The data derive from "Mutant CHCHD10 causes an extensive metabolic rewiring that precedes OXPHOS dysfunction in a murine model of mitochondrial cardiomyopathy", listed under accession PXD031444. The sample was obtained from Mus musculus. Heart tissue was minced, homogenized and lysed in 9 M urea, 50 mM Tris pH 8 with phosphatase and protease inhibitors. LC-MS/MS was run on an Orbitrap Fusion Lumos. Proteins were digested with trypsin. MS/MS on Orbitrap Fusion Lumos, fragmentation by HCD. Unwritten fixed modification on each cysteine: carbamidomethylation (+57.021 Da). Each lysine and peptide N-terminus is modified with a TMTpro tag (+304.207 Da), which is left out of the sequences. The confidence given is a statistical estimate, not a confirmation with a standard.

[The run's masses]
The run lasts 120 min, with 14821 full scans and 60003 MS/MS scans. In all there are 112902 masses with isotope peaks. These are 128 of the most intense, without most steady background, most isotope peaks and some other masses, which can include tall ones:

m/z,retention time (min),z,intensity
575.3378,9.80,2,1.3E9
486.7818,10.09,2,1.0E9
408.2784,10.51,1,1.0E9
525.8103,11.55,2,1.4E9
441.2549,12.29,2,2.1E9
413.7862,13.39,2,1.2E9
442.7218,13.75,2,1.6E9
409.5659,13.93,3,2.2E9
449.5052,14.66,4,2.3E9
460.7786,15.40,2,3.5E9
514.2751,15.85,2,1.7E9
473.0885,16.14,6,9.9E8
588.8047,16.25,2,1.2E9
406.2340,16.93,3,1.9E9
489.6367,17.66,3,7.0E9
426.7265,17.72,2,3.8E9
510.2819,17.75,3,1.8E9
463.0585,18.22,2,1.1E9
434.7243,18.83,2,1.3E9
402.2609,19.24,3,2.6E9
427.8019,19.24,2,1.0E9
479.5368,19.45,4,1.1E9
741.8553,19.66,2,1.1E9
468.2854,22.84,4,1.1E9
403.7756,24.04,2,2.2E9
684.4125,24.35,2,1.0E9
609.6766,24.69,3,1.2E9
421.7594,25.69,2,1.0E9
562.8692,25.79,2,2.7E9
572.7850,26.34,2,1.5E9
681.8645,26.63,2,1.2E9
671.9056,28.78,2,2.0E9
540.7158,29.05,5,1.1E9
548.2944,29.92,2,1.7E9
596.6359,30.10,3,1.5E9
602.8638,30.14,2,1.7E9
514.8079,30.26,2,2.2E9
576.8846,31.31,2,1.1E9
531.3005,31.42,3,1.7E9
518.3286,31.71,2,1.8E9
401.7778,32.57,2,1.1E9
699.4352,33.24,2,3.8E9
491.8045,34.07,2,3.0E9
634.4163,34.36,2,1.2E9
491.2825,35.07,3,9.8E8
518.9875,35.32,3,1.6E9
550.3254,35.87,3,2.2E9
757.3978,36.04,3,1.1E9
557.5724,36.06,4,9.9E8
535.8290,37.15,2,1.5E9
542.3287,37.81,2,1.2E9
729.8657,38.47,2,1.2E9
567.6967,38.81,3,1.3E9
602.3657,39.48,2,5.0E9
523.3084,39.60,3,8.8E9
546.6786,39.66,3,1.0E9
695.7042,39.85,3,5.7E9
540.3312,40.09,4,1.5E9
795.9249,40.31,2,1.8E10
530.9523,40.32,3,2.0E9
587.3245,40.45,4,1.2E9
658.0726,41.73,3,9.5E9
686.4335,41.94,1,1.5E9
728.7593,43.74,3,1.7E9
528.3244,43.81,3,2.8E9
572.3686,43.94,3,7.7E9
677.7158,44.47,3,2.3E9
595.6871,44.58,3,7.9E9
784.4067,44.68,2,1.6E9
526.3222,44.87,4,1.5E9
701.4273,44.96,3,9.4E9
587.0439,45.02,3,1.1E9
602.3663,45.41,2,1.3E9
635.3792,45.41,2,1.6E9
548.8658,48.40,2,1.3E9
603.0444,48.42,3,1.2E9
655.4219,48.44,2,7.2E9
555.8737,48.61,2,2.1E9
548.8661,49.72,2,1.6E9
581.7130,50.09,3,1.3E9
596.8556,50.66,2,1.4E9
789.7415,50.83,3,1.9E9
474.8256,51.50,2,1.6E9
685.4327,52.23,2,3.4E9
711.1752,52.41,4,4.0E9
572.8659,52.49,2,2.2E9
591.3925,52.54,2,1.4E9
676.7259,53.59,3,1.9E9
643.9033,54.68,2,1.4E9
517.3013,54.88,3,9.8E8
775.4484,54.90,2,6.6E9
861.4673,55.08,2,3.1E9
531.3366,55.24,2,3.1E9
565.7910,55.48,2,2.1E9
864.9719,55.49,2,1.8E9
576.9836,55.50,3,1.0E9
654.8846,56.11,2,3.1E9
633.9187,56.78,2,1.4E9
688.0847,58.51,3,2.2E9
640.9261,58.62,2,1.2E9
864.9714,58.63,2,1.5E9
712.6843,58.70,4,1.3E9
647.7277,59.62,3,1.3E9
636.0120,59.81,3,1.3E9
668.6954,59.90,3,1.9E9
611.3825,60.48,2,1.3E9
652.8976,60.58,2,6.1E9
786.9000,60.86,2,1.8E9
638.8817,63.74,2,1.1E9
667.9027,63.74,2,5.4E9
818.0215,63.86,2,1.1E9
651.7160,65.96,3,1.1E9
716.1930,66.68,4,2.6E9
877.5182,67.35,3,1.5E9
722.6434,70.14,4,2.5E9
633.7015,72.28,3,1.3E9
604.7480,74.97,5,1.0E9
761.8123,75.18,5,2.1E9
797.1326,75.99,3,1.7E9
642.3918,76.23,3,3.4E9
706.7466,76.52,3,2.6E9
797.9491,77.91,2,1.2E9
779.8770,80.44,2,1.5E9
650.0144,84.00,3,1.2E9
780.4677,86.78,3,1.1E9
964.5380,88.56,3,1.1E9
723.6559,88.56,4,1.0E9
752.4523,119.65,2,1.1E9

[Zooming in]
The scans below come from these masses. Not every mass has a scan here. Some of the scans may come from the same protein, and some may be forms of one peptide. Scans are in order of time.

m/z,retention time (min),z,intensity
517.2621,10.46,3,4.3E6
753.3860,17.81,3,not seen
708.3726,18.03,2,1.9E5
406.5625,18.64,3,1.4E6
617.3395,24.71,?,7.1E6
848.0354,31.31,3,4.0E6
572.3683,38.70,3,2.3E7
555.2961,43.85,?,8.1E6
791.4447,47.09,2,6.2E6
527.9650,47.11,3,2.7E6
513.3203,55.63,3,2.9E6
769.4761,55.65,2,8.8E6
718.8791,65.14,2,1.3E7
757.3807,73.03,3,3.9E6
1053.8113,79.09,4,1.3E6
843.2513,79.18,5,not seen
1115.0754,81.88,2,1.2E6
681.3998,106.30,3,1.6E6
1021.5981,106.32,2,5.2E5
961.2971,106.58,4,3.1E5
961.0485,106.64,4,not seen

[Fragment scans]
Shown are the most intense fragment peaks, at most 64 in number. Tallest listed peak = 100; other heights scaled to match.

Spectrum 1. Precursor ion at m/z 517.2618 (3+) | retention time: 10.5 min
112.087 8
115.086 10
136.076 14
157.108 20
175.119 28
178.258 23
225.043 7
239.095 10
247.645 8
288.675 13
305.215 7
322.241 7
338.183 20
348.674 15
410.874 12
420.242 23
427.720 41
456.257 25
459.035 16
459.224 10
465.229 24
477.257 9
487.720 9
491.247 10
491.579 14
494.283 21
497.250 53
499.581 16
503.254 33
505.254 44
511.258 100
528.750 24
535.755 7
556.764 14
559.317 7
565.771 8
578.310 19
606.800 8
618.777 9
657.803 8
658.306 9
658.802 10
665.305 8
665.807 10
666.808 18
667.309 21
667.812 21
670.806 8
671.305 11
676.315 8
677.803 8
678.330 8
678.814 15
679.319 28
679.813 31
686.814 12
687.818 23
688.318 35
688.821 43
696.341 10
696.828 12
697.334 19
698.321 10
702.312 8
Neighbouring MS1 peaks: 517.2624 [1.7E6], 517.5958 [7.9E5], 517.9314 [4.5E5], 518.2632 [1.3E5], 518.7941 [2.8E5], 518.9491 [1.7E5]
Possible identities:
1. DRYDSDRYR - 0.99
From: Eukaryotic translation initiation factor 4B (Eif4b, Q8BGD9)
What each peak is: 112.087 = imm(R-NH3); 136.076 = imm(Y); 157.108 = y1-H2O; 175.119 = y1; 247.645 = y3++; 288.675 = b2++; 305.215 = cleaved tag; 338.183 = y2; 348.674 = y5++; 420.242 = b1; 427.720 = b4++; 477.257 = y3-NH3; 487.720 = y7++; 494.283 = y3; 511.258 = prec-H2O+++; 528.750 = b6++; 556.764 = y8-H2O++; 559.317 = b2-NH3; 565.771 = y8++; 606.800 = b7++; 678.330 = y5-H2O; 679.319 = y5-NH3; 679.813 = b8-NH3++; 696.341 = y5

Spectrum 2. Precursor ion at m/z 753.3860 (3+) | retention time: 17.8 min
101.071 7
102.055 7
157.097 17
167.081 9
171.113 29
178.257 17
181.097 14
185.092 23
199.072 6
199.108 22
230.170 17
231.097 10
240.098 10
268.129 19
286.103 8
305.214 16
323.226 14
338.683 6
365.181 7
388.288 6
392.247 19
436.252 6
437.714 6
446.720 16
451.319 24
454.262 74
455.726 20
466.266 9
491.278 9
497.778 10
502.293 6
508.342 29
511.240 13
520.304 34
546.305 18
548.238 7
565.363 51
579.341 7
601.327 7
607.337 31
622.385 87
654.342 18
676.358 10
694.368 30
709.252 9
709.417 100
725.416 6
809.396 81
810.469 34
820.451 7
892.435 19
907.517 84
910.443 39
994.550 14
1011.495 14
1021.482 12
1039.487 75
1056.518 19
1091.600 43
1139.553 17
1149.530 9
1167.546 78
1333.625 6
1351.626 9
Possible identities:
1. SQSSDTEQPSPTSGGGK - 0.99
From: Eukaryotic translation initiation factor 4B (Eif4b, Q8BGD9)
What each peak is: 101.071 = imm(Q); 102.055 = imm(E); 157.097 = internal PS-CO; 167.081 = internal PS-H2O; 171.113 = internal PT-CO; 181.097 = internal PT-H2O; 185.092 = internal PS; 199.108 = internal PT; 231.097 = internal TE; 305.214 = cleaved tag; 392.247 = b1; 451.319 = y1; 454.262 = y7++; 497.778 = y8++; 502.293 = b2-H2O; 508.342 = y2; 520.304 = b2; 546.305 = y9++; 565.363 = y3; 579.341 = a3; 601.327 = y10-H2O++; 607.337 = b3; 622.385 = y4; 676.358 = b4-H2O; 694.368 = b4; 709.417 = y5; 809.396 = b5; 810.469 = y6; 892.435 = b6-H2O; 907.517 = y7; 910.443 = b6; 994.550 = y8; 1011.495 = a7; 1021.482 = b7-H2O; 1039.487 = b7; 1091.600 = y9; 1139.553 = a8; 1149.530 = b8-H2O; 1167.546 = b8; 1333.625 = b10-H2O; 1351.626 = b10

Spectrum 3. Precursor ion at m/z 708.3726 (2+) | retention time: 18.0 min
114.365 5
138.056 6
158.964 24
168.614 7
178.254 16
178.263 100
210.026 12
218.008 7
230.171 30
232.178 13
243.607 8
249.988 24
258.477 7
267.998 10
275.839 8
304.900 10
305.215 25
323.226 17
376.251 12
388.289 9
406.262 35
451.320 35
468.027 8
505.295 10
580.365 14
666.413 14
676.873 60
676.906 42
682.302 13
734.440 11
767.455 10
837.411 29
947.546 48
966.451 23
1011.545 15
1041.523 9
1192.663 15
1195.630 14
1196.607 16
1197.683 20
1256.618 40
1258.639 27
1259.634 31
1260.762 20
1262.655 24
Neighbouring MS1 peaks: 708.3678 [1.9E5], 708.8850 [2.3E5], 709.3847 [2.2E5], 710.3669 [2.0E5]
Possible identities:
1. M[+15.9949]DDGPEK - 0.90
From: Oxysterol-binding protein-related protein 2 (Osbpl2, Q8BX94)
What each peak is: 305.215 = cleaved tag; 451.320 = y1; 580.365 = y2; 682.302 = b3; 734.440 = y4

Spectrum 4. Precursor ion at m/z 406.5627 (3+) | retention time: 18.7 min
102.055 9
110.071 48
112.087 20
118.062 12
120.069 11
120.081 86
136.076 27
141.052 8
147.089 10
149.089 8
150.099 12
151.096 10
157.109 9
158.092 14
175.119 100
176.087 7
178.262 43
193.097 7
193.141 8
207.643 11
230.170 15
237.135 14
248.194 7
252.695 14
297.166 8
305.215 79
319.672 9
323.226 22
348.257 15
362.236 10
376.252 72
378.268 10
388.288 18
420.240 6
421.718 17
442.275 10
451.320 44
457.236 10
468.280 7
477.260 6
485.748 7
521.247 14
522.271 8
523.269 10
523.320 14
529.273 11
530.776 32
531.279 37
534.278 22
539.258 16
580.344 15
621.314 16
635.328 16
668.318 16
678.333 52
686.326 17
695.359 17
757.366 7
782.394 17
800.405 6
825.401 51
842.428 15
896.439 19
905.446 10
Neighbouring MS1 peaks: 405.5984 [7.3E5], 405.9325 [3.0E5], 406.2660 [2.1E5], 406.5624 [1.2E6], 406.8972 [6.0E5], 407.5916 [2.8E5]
Possible identities:
1. AFGSGYRR - 0.95
From: Eukaryotic translation initiation factor 4B (Eif4b, Q8BGD9)
What each peak is: 112.087 = imm(R-NH3); 120.081 = imm(F); 136.076 = imm(Y); 157.109 = y1-H2O; 158.092 = y1-NH3; 175.119 = y1; 305.215 = cleaved tag; 319.672 = y5++; 348.257 = a1; 376.252 = b1; 421.718 = y7++; 477.260 = y3-NH3; 523.320 = b2; 534.278 = y4-NH3; 580.344 = b3; 621.314 = y5-NH3; 678.333 = y6-NH3; 695.359 = y6; 825.401 = y7-NH3; 842.428 = y7

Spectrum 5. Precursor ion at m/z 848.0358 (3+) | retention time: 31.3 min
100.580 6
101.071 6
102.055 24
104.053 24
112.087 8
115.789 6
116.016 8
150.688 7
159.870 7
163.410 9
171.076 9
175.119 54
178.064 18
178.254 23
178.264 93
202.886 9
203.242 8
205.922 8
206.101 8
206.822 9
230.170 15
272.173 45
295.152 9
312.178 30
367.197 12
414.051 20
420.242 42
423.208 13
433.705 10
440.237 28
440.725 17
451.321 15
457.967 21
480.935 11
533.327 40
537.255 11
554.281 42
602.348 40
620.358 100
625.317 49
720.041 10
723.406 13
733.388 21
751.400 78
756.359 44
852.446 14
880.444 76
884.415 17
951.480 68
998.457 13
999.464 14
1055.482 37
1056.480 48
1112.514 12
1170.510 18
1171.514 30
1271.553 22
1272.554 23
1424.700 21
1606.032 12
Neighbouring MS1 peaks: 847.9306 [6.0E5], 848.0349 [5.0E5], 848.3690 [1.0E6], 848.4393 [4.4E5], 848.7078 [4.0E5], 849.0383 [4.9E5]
Possible identities:
1. DISMEACCTDGNQMANQHR - 0.99
From: Fibulin-1 (Fbln1, Q08879)
What each peak is: 101.071 = imm(Q); 102.055 = imm(E); 104.053 = imm(M); 112.087 = imm(R-NH3); 175.119 = y1; 295.152 = y2-NH3; 312.178 = y2; 420.242 = b1; 423.208 = y3-NH3; 440.237 = y3; 533.327 = b2; 537.255 = y4-NH3; 554.281 = y4; 602.348 = b3-H2O; 620.358 = b3; 625.317 = y5; 723.406 = a4; 733.388 = b4-H2O; 751.400 = b4; 756.359 = y6; 852.446 = a5; 880.444 = b5; 884.415 = y7; 951.480 = b6; 998.457 = y8; 999.464 = y8 M+1; 1055.482 = y9; 1056.480 = y9 M+1; 1170.510 = y10; 1271.553 = b8; 1272.554 = b8 M+1

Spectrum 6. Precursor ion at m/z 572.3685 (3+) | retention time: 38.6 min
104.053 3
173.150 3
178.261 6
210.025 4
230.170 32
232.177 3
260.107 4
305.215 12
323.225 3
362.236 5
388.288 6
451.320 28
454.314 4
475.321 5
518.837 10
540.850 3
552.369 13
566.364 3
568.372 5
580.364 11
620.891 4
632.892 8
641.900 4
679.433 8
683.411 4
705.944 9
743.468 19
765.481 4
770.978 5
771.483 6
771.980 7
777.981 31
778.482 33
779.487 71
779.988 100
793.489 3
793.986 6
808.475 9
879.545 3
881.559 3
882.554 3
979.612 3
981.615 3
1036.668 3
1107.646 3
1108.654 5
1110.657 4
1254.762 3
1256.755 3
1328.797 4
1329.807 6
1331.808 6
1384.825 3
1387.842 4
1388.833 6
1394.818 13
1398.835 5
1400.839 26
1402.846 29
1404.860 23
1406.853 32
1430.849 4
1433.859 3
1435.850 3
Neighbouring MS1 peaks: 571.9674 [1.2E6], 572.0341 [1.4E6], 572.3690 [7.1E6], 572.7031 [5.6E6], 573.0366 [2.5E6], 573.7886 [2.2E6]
Possible identities:
1. GLKEVEK - 0.90
From: Creatine kinase U-type, mitochondrial (Ckmt1, P30275)
What each peak is: 305.215 = cleaved tag; 362.236 = b1; 451.320 = y1; 454.314 = b3++; 475.321 = b2; 518.837 = b4++; 566.364 = prec-H2O+++; 568.372 = b5++; 580.364 = y2; 620.891 = y5++; 632.892 = b6++; 679.433 = y3; 808.475 = y4; 1036.668 = b4

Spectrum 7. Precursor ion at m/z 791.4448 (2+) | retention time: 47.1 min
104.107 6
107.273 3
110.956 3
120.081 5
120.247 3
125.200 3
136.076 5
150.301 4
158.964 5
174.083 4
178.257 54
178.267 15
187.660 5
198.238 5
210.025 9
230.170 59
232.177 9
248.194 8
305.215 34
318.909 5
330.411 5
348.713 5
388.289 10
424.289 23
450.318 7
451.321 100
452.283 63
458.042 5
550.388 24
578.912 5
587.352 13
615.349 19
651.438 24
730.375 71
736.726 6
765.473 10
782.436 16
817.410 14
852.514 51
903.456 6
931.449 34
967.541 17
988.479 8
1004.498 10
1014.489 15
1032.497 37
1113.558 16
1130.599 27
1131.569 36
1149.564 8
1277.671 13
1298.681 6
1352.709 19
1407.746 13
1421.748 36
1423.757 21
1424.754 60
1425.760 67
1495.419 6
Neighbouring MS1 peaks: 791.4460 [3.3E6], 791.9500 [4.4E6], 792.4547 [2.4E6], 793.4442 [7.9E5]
Possible identities:
1. FYDSNTVK - 0.99
From: Serine/threonine-protein kinase PAK 2 (Pak2, Q8CIN4)
What each peak is: 120.081 = imm(F); 136.076 = imm(Y); 305.215 = cleaved tag; 424.289 = a1; 451.321 = y1; 452.283 = b1; 550.388 = y2; 587.352 = a2; 615.349 = b2; 651.438 = y3; 730.375 = b3; 782.436 = prec-H2O++; 817.410 = b4; 852.514 = y5; 903.456 = a5; 931.449 = b5; 967.541 = y6; 1004.498 = a6; 1014.489 = b6-H2O; 1032.497 = b6; 1113.558 = b7-H2O; 1130.599 = y7; 1131.569 = b7

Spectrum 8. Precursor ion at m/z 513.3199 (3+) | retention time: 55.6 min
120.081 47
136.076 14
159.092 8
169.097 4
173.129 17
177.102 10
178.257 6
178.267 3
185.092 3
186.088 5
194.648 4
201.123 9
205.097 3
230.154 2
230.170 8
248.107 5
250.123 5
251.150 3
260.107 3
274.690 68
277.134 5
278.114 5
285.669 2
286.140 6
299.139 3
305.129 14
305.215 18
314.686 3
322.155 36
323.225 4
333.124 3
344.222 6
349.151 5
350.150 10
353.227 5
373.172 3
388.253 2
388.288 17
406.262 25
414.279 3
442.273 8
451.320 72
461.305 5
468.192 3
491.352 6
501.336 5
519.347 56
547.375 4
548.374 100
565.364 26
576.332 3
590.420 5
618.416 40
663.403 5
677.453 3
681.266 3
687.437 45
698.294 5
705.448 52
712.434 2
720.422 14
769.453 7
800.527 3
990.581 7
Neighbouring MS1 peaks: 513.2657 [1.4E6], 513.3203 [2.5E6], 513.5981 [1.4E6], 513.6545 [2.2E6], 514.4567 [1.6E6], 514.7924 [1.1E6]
Possible identities:
1. TIVSIGDPK - 0.99
From: Serine/threonine-protein kinase PAK 2 (Pak2, Q8CIN4)
What each peak is: 173.129 = internal SI-CO; 201.123 = internal SI; 274.690 = y2++; 286.140 = internal IGD; 305.215 = cleaved tag; 373.172 = internal SIGD; 406.262 = b1; 451.320 = y1; 491.352 = a2; 501.336 = b2-H2O; 519.347 = b2; 548.374 = y2; 590.420 = a3; 618.416 = b3; 663.403 = y3; 677.453 = a4; 687.437 = b4-H2O; 705.448 = b4; 720.422 = y4; 800.527 = b5-H2O; 990.581 = b7

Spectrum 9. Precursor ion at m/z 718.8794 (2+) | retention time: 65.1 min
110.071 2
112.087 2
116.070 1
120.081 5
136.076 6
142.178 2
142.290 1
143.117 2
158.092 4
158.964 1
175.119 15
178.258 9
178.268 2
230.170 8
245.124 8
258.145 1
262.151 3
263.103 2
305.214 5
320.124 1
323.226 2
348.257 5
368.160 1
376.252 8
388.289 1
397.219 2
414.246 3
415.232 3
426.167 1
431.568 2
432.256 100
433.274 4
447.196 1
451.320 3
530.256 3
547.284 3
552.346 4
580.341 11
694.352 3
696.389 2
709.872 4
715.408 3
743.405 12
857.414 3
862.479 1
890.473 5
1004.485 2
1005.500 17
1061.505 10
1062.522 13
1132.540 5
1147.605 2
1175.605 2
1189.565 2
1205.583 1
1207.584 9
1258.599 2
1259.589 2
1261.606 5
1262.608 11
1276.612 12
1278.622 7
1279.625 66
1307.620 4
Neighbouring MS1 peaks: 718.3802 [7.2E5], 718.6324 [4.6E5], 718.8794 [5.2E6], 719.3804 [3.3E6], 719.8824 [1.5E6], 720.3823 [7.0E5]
Possible identities:
1. AGFYFDGISR - 0.99
From: Fibulin-1 (Fbln1, Q08879)
What each peak is: 112.087 = imm(R-NH3); 120.081 = imm(F); 136.076 = imm(Y); 158.092 = y1-NH3; 175.119 = y1; 245.124 = y2-NH3; 258.145 = internal GIS; 262.151 = y2; 263.103 = internal FD; 305.214 = cleaved tag; 320.124 = internal FDG; 348.257 = a1; 368.160 = internal GFY; 376.252 = b1; 414.246 = y4-H2O; 415.232 = y4-NH3; 426.167 = internal YFD; 432.256 = y4; 433.274 = b2; 530.256 = y5-NH3; 547.284 = y5; 552.346 = a3; 580.341 = b3; 694.352 = y6; 709.872 = prec-H2O++; 715.408 = a4; 743.405 = b4; 857.414 = y7; 862.479 = a5; 890.473 = b5; 1004.485 = y8; 1005.500 = b6; 1061.505 = y9; 1062.522 = b7; 1147.605 = a8; 1175.605 = b8

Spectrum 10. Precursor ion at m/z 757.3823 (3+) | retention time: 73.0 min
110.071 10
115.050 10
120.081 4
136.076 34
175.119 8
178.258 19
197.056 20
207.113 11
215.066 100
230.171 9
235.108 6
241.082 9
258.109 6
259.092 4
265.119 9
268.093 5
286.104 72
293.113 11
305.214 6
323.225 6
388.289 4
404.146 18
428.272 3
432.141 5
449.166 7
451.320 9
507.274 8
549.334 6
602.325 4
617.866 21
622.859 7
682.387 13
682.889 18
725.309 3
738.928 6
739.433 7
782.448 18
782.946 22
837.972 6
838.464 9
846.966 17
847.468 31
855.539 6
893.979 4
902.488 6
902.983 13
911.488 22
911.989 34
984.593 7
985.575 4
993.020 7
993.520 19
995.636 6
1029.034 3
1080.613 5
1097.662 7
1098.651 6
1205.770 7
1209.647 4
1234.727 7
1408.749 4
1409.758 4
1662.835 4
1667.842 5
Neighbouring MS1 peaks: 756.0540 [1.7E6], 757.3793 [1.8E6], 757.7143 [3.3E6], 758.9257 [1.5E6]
Possible identities: unknown

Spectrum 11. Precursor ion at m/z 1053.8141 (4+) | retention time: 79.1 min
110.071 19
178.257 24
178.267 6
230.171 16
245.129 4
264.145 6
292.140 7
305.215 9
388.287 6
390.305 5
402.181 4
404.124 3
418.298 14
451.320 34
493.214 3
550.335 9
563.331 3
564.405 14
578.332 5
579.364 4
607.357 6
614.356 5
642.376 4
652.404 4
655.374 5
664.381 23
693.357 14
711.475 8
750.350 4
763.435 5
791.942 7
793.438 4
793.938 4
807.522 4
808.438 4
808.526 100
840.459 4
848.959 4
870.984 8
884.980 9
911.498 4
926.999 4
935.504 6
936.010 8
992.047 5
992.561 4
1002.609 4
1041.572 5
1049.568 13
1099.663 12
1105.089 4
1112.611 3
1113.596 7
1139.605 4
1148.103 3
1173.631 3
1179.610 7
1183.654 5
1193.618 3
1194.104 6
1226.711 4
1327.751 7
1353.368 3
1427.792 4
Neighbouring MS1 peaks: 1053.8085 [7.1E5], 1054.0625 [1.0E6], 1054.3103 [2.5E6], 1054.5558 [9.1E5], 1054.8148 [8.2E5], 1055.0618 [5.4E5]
Possible identities:
1. LCDKTTPTGWTLDQCIQTGVDNPGHPFIK - 0.90
From: Creatine kinase U-type, mitochondrial (Ckmt1, P30275)
What each peak is: 110.071 = imm(H); 245.129 = internal PF; 292.140 = internal PGH; 305.215 = cleaved tag; 390.305 = a1; 402.181 = internal QCI; 404.124 = internal DQC; 418.298 = b1; 451.320 = y1; 550.335 = y7++; 563.331 = b4++; 564.405 = y2; 578.332 = b2; 607.357 = y8++; 655.374 = b6-H2O++; 664.381 = b6++; 693.357 = b3; 711.475 = y3; 763.435 = b8++; 791.942 = b9++; 793.438 = y12++; 793.938 = y12++ M+1; 808.526 = y4; 848.959 = y13-NH3++; 884.980 = b10++; 926.999 = b11-NH3++; 935.504 = b11++; 936.010 = b11++ M+1; 992.047 = b12++; 1002.609 = y6; 1049.568 = b13++; 1099.663 = y7; 1105.089 = b14-NH3++; 1113.596 = b14++; 1193.618 = b15++; 1226.711 = b5; 1327.751 = b6; 1427.792 = y10

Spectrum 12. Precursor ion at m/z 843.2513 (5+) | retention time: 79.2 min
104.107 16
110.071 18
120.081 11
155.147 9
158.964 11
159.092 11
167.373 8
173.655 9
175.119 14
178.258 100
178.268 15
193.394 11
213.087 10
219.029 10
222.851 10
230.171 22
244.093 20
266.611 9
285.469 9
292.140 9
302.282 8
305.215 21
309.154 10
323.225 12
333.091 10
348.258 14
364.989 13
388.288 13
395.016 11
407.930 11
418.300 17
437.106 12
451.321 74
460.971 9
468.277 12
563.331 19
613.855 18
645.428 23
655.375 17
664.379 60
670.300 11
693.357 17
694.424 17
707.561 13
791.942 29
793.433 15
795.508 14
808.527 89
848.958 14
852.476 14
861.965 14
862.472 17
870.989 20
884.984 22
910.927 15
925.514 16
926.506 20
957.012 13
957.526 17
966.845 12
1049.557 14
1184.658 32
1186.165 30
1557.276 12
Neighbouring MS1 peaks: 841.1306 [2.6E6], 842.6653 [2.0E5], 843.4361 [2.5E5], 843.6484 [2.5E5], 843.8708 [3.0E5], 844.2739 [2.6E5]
The same neutral mass as scan 11, at another charge and at about the same time. Shared peaks include that scan's b4++, b6++, b9++, b10++, b13++, y1, y4 and y12++.
Possible identities:
1. LCDKTTPTGWTLDQCIQTGVDNPGHPFIK - 0.90
From: Creatine kinase U-type, mitochondrial (Ckmt1, P30275)
What each peak is: 110.071 = imm(H); 120.081 = imm(F); 159.092 = imm(W); 292.140 = internal PGH; 305.215 = cleaved tag; 418.300 = b1; 451.321 = y1; 563.331 = b4++; 613.855 = b5++; 655.375 = b6-H2O++; 664.379 = b6++; 693.357 = b3; 791.942 = b9++; 793.433 = y12++; 808.527 = y4; 848.958 = y13-NH3++; 884.984 = b10++; 926.506 = b11-H2O++; 1049.557 = b13++; 1557.276 = b22++

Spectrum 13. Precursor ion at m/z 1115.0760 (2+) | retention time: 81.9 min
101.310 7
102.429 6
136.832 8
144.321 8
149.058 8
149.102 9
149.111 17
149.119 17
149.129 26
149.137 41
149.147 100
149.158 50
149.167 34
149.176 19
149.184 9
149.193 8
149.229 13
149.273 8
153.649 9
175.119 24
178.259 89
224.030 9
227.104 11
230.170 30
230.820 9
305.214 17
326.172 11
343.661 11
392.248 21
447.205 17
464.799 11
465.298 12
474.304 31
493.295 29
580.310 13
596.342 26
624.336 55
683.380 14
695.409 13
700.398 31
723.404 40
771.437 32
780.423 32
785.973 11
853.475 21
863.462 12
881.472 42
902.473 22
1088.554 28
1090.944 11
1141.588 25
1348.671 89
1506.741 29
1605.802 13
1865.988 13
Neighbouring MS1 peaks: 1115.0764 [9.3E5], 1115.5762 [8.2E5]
Possible identities:
1. STMVGTPYWMAPEVVTR - 0.99
From: Serine/threonine-protein kinase PAK 2 (Pak2, Q8CIN4) (or a close relative)
What each peak is: 175.119 = y1; 227.104 = internal PE; 305.214 = cleaved tag; 326.172 = internal PEV; 392.248 = b1; 447.205 = internal PYW; 465.298 = a2; 474.304 = y4; 493.295 = b2; 596.342 = a3; 624.336 = b3; 695.409 = a4; 700.398 = y6; 723.404 = b4; 771.437 = y7; 780.423 = b5; 853.475 = a6; 863.462 = b6-H2O; 881.472 = b6; 902.473 = y8; 1088.554 = y9; 1141.588 = b8; 1348.671 = y11; 1506.741 = y13; 1605.802 = y14

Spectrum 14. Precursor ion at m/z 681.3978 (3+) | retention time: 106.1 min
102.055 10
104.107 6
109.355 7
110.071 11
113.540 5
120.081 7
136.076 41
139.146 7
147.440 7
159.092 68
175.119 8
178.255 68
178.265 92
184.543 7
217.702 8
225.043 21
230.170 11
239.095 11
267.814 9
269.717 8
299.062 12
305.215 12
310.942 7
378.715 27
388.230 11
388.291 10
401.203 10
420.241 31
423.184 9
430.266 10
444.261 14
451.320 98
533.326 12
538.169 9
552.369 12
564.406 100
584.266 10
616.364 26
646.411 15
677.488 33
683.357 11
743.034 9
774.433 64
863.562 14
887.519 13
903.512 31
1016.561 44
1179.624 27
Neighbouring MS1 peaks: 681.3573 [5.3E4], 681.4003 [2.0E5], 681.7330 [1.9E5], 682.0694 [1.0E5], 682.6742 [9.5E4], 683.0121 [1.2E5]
Possible identities:
1. DPVTGIEYWIIK - 0.99
From: Dipeptidyl peptidase 1 (Ctsc, P97821)
What each peak is: 102.055 = imm(E); 136.076 = imm(Y); 159.092 = imm(W); 305.215 = cleaved tag; 401.203 = internal TGIE; 420.241 = b1; 451.320 = y1; 564.406 = y2; 616.364 = b3; 677.488 = y3; 774.433 = b5; 863.562 = y4; 887.519 = b6; 1016.561 = b7; 1179.624 = b8

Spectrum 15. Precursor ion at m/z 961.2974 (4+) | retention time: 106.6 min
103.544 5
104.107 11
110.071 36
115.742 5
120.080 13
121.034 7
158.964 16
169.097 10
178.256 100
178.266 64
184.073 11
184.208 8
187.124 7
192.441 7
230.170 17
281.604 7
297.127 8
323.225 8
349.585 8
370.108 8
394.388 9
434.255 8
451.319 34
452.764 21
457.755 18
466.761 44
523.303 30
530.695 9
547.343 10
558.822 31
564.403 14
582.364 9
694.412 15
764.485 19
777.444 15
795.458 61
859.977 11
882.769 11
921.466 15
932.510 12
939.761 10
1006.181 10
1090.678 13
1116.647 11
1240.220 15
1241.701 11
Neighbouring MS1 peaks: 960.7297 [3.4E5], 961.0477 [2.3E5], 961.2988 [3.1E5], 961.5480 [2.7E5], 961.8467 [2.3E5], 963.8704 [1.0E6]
Possible identities:
1. EIFTHLAPFSEVSDDGGKVILNVEALK as its M+1 isotope - 0.90
From: DENN domain-containing protein 10 (Dennd10, Q9D8N2)
What each peak is: 110.071 = imm(H); 120.080 = imm(F); 169.097 = internal AP; 434.255 = b1; 451.319 = y1; 457.755 = b5-H2O++; 466.761 = b5++; 523.303 = b6++; 547.343 = b2; 558.822 = b7++; 564.403 = y2; 694.412 = b3; 764.485 = y4; 777.444 = b4-H2O; 795.458 = b4; 932.510 = b5; 1090.678 = y7; 1116.647 = b7

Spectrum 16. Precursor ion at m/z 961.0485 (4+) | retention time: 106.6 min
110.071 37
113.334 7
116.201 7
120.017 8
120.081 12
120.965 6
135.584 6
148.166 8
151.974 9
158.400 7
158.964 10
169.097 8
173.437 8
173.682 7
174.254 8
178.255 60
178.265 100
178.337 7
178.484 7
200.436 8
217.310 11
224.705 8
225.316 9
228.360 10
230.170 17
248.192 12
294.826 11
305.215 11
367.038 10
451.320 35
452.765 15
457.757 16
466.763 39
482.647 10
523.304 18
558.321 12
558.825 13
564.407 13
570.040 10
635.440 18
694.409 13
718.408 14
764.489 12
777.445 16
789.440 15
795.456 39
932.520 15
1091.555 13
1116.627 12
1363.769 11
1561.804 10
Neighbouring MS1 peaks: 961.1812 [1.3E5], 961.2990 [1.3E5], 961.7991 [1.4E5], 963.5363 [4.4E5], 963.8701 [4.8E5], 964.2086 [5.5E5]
Possible identities:
1. EIFTHLAPFSEVSDDGGKVILNVEALK - 0.90
From: DENN domain-containing protein 10 (Dennd10, Q9D8N2)
What each peak is: 110.071 = imm(H); 120.081 = imm(F); 305.215 = cleaved tag; 451.320 = y1; 457.757 = b5-H2O++; 466.763 = b5++; 523.304 = b6++; 558.825 = b7++; 564.407 = y2; 635.440 = y3; 694.409 = b3; 764.489 = y4; 777.445 = b4-H2O; 795.456 = b4; 932.520 = b5; 1116.627 = b7

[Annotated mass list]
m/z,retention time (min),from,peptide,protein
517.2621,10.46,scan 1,DRYDSDRYR,Eif4b
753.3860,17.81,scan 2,SQSSDTEQPSPTSGGGK,Eif4b
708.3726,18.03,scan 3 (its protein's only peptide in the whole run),M[+15.9949]DDGPEK,Osbpl2 (rests on one peptide)
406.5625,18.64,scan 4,AFGSGYRR,Eif4b
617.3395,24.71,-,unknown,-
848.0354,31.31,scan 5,DISMEACCTDGNQMANQHR,Fbln1
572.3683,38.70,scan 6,GLKEVEK,Ckmt1
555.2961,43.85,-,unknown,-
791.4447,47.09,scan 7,FYDSNTVK,Pak2
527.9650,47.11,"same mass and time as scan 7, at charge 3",FYDSNTVK,Pak2
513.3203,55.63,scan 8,TIVSIGDPK,Pak2
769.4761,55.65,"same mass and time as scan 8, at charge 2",TIVSIGDPK,Pak2
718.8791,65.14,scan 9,AGFYFDGISR,Fbln1
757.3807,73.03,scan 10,unknown,-
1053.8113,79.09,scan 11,LCDKTTPTGWTLDQCIQTGVDNPGHPFIK,Ckmt1
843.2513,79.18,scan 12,LCDKTTPTGWTLDQCIQTGVDNPGHPFIK,Ckmt1
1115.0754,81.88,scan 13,STMVGTPYWMAPEVVTR,Pak2 (or a close relative)
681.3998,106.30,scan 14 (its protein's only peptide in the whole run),DPVTGIEYWIIK,Ctsc (rests on one peptide)
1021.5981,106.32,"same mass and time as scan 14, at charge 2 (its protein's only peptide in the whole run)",DPVTGIEYWIIK,Ctsc (rests on one peptide)
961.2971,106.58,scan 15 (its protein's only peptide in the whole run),EIFTHLAPFSEVSDDGGKVILNVEALK as its M+1 isotope,Dennd10 (rests on one peptide)
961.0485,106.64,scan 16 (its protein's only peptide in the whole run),EIFTHLAPFSEVSDDGGKVILNVEALK,Dennd10 (rests on one peptide)

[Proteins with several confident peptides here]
- Scans 1, 2 and 4: 3 peptides of Eukaryotic translation initiation factor 4B (Eif4b, Q8BGD9). These scans cover residues 226-234, 280-287 and 495-511 of its 611 residues.
- Scans 5 and 9: 2 peptides of Fibulin-1 (Fbln1, Q08879). These scans cover residues 30-48 and 388-397 of its 705 residues.
- Scans 6, 11 and 12: 2 peptides of Creatine kinase U-type, mitochondrial (Ckmt1, P30275). These scans cover residues 76-104 and 290-296 of its 418 residues.
- Scans 7, 8 and 13: 3 peptides of Serine/threonine-protein kinase PAK 2 (Pak2, Q8CIN4). These scans cover residues 129-136, 238-246 and 401-417 of its 524 residues. 1 of the peptides could also come from a close relative.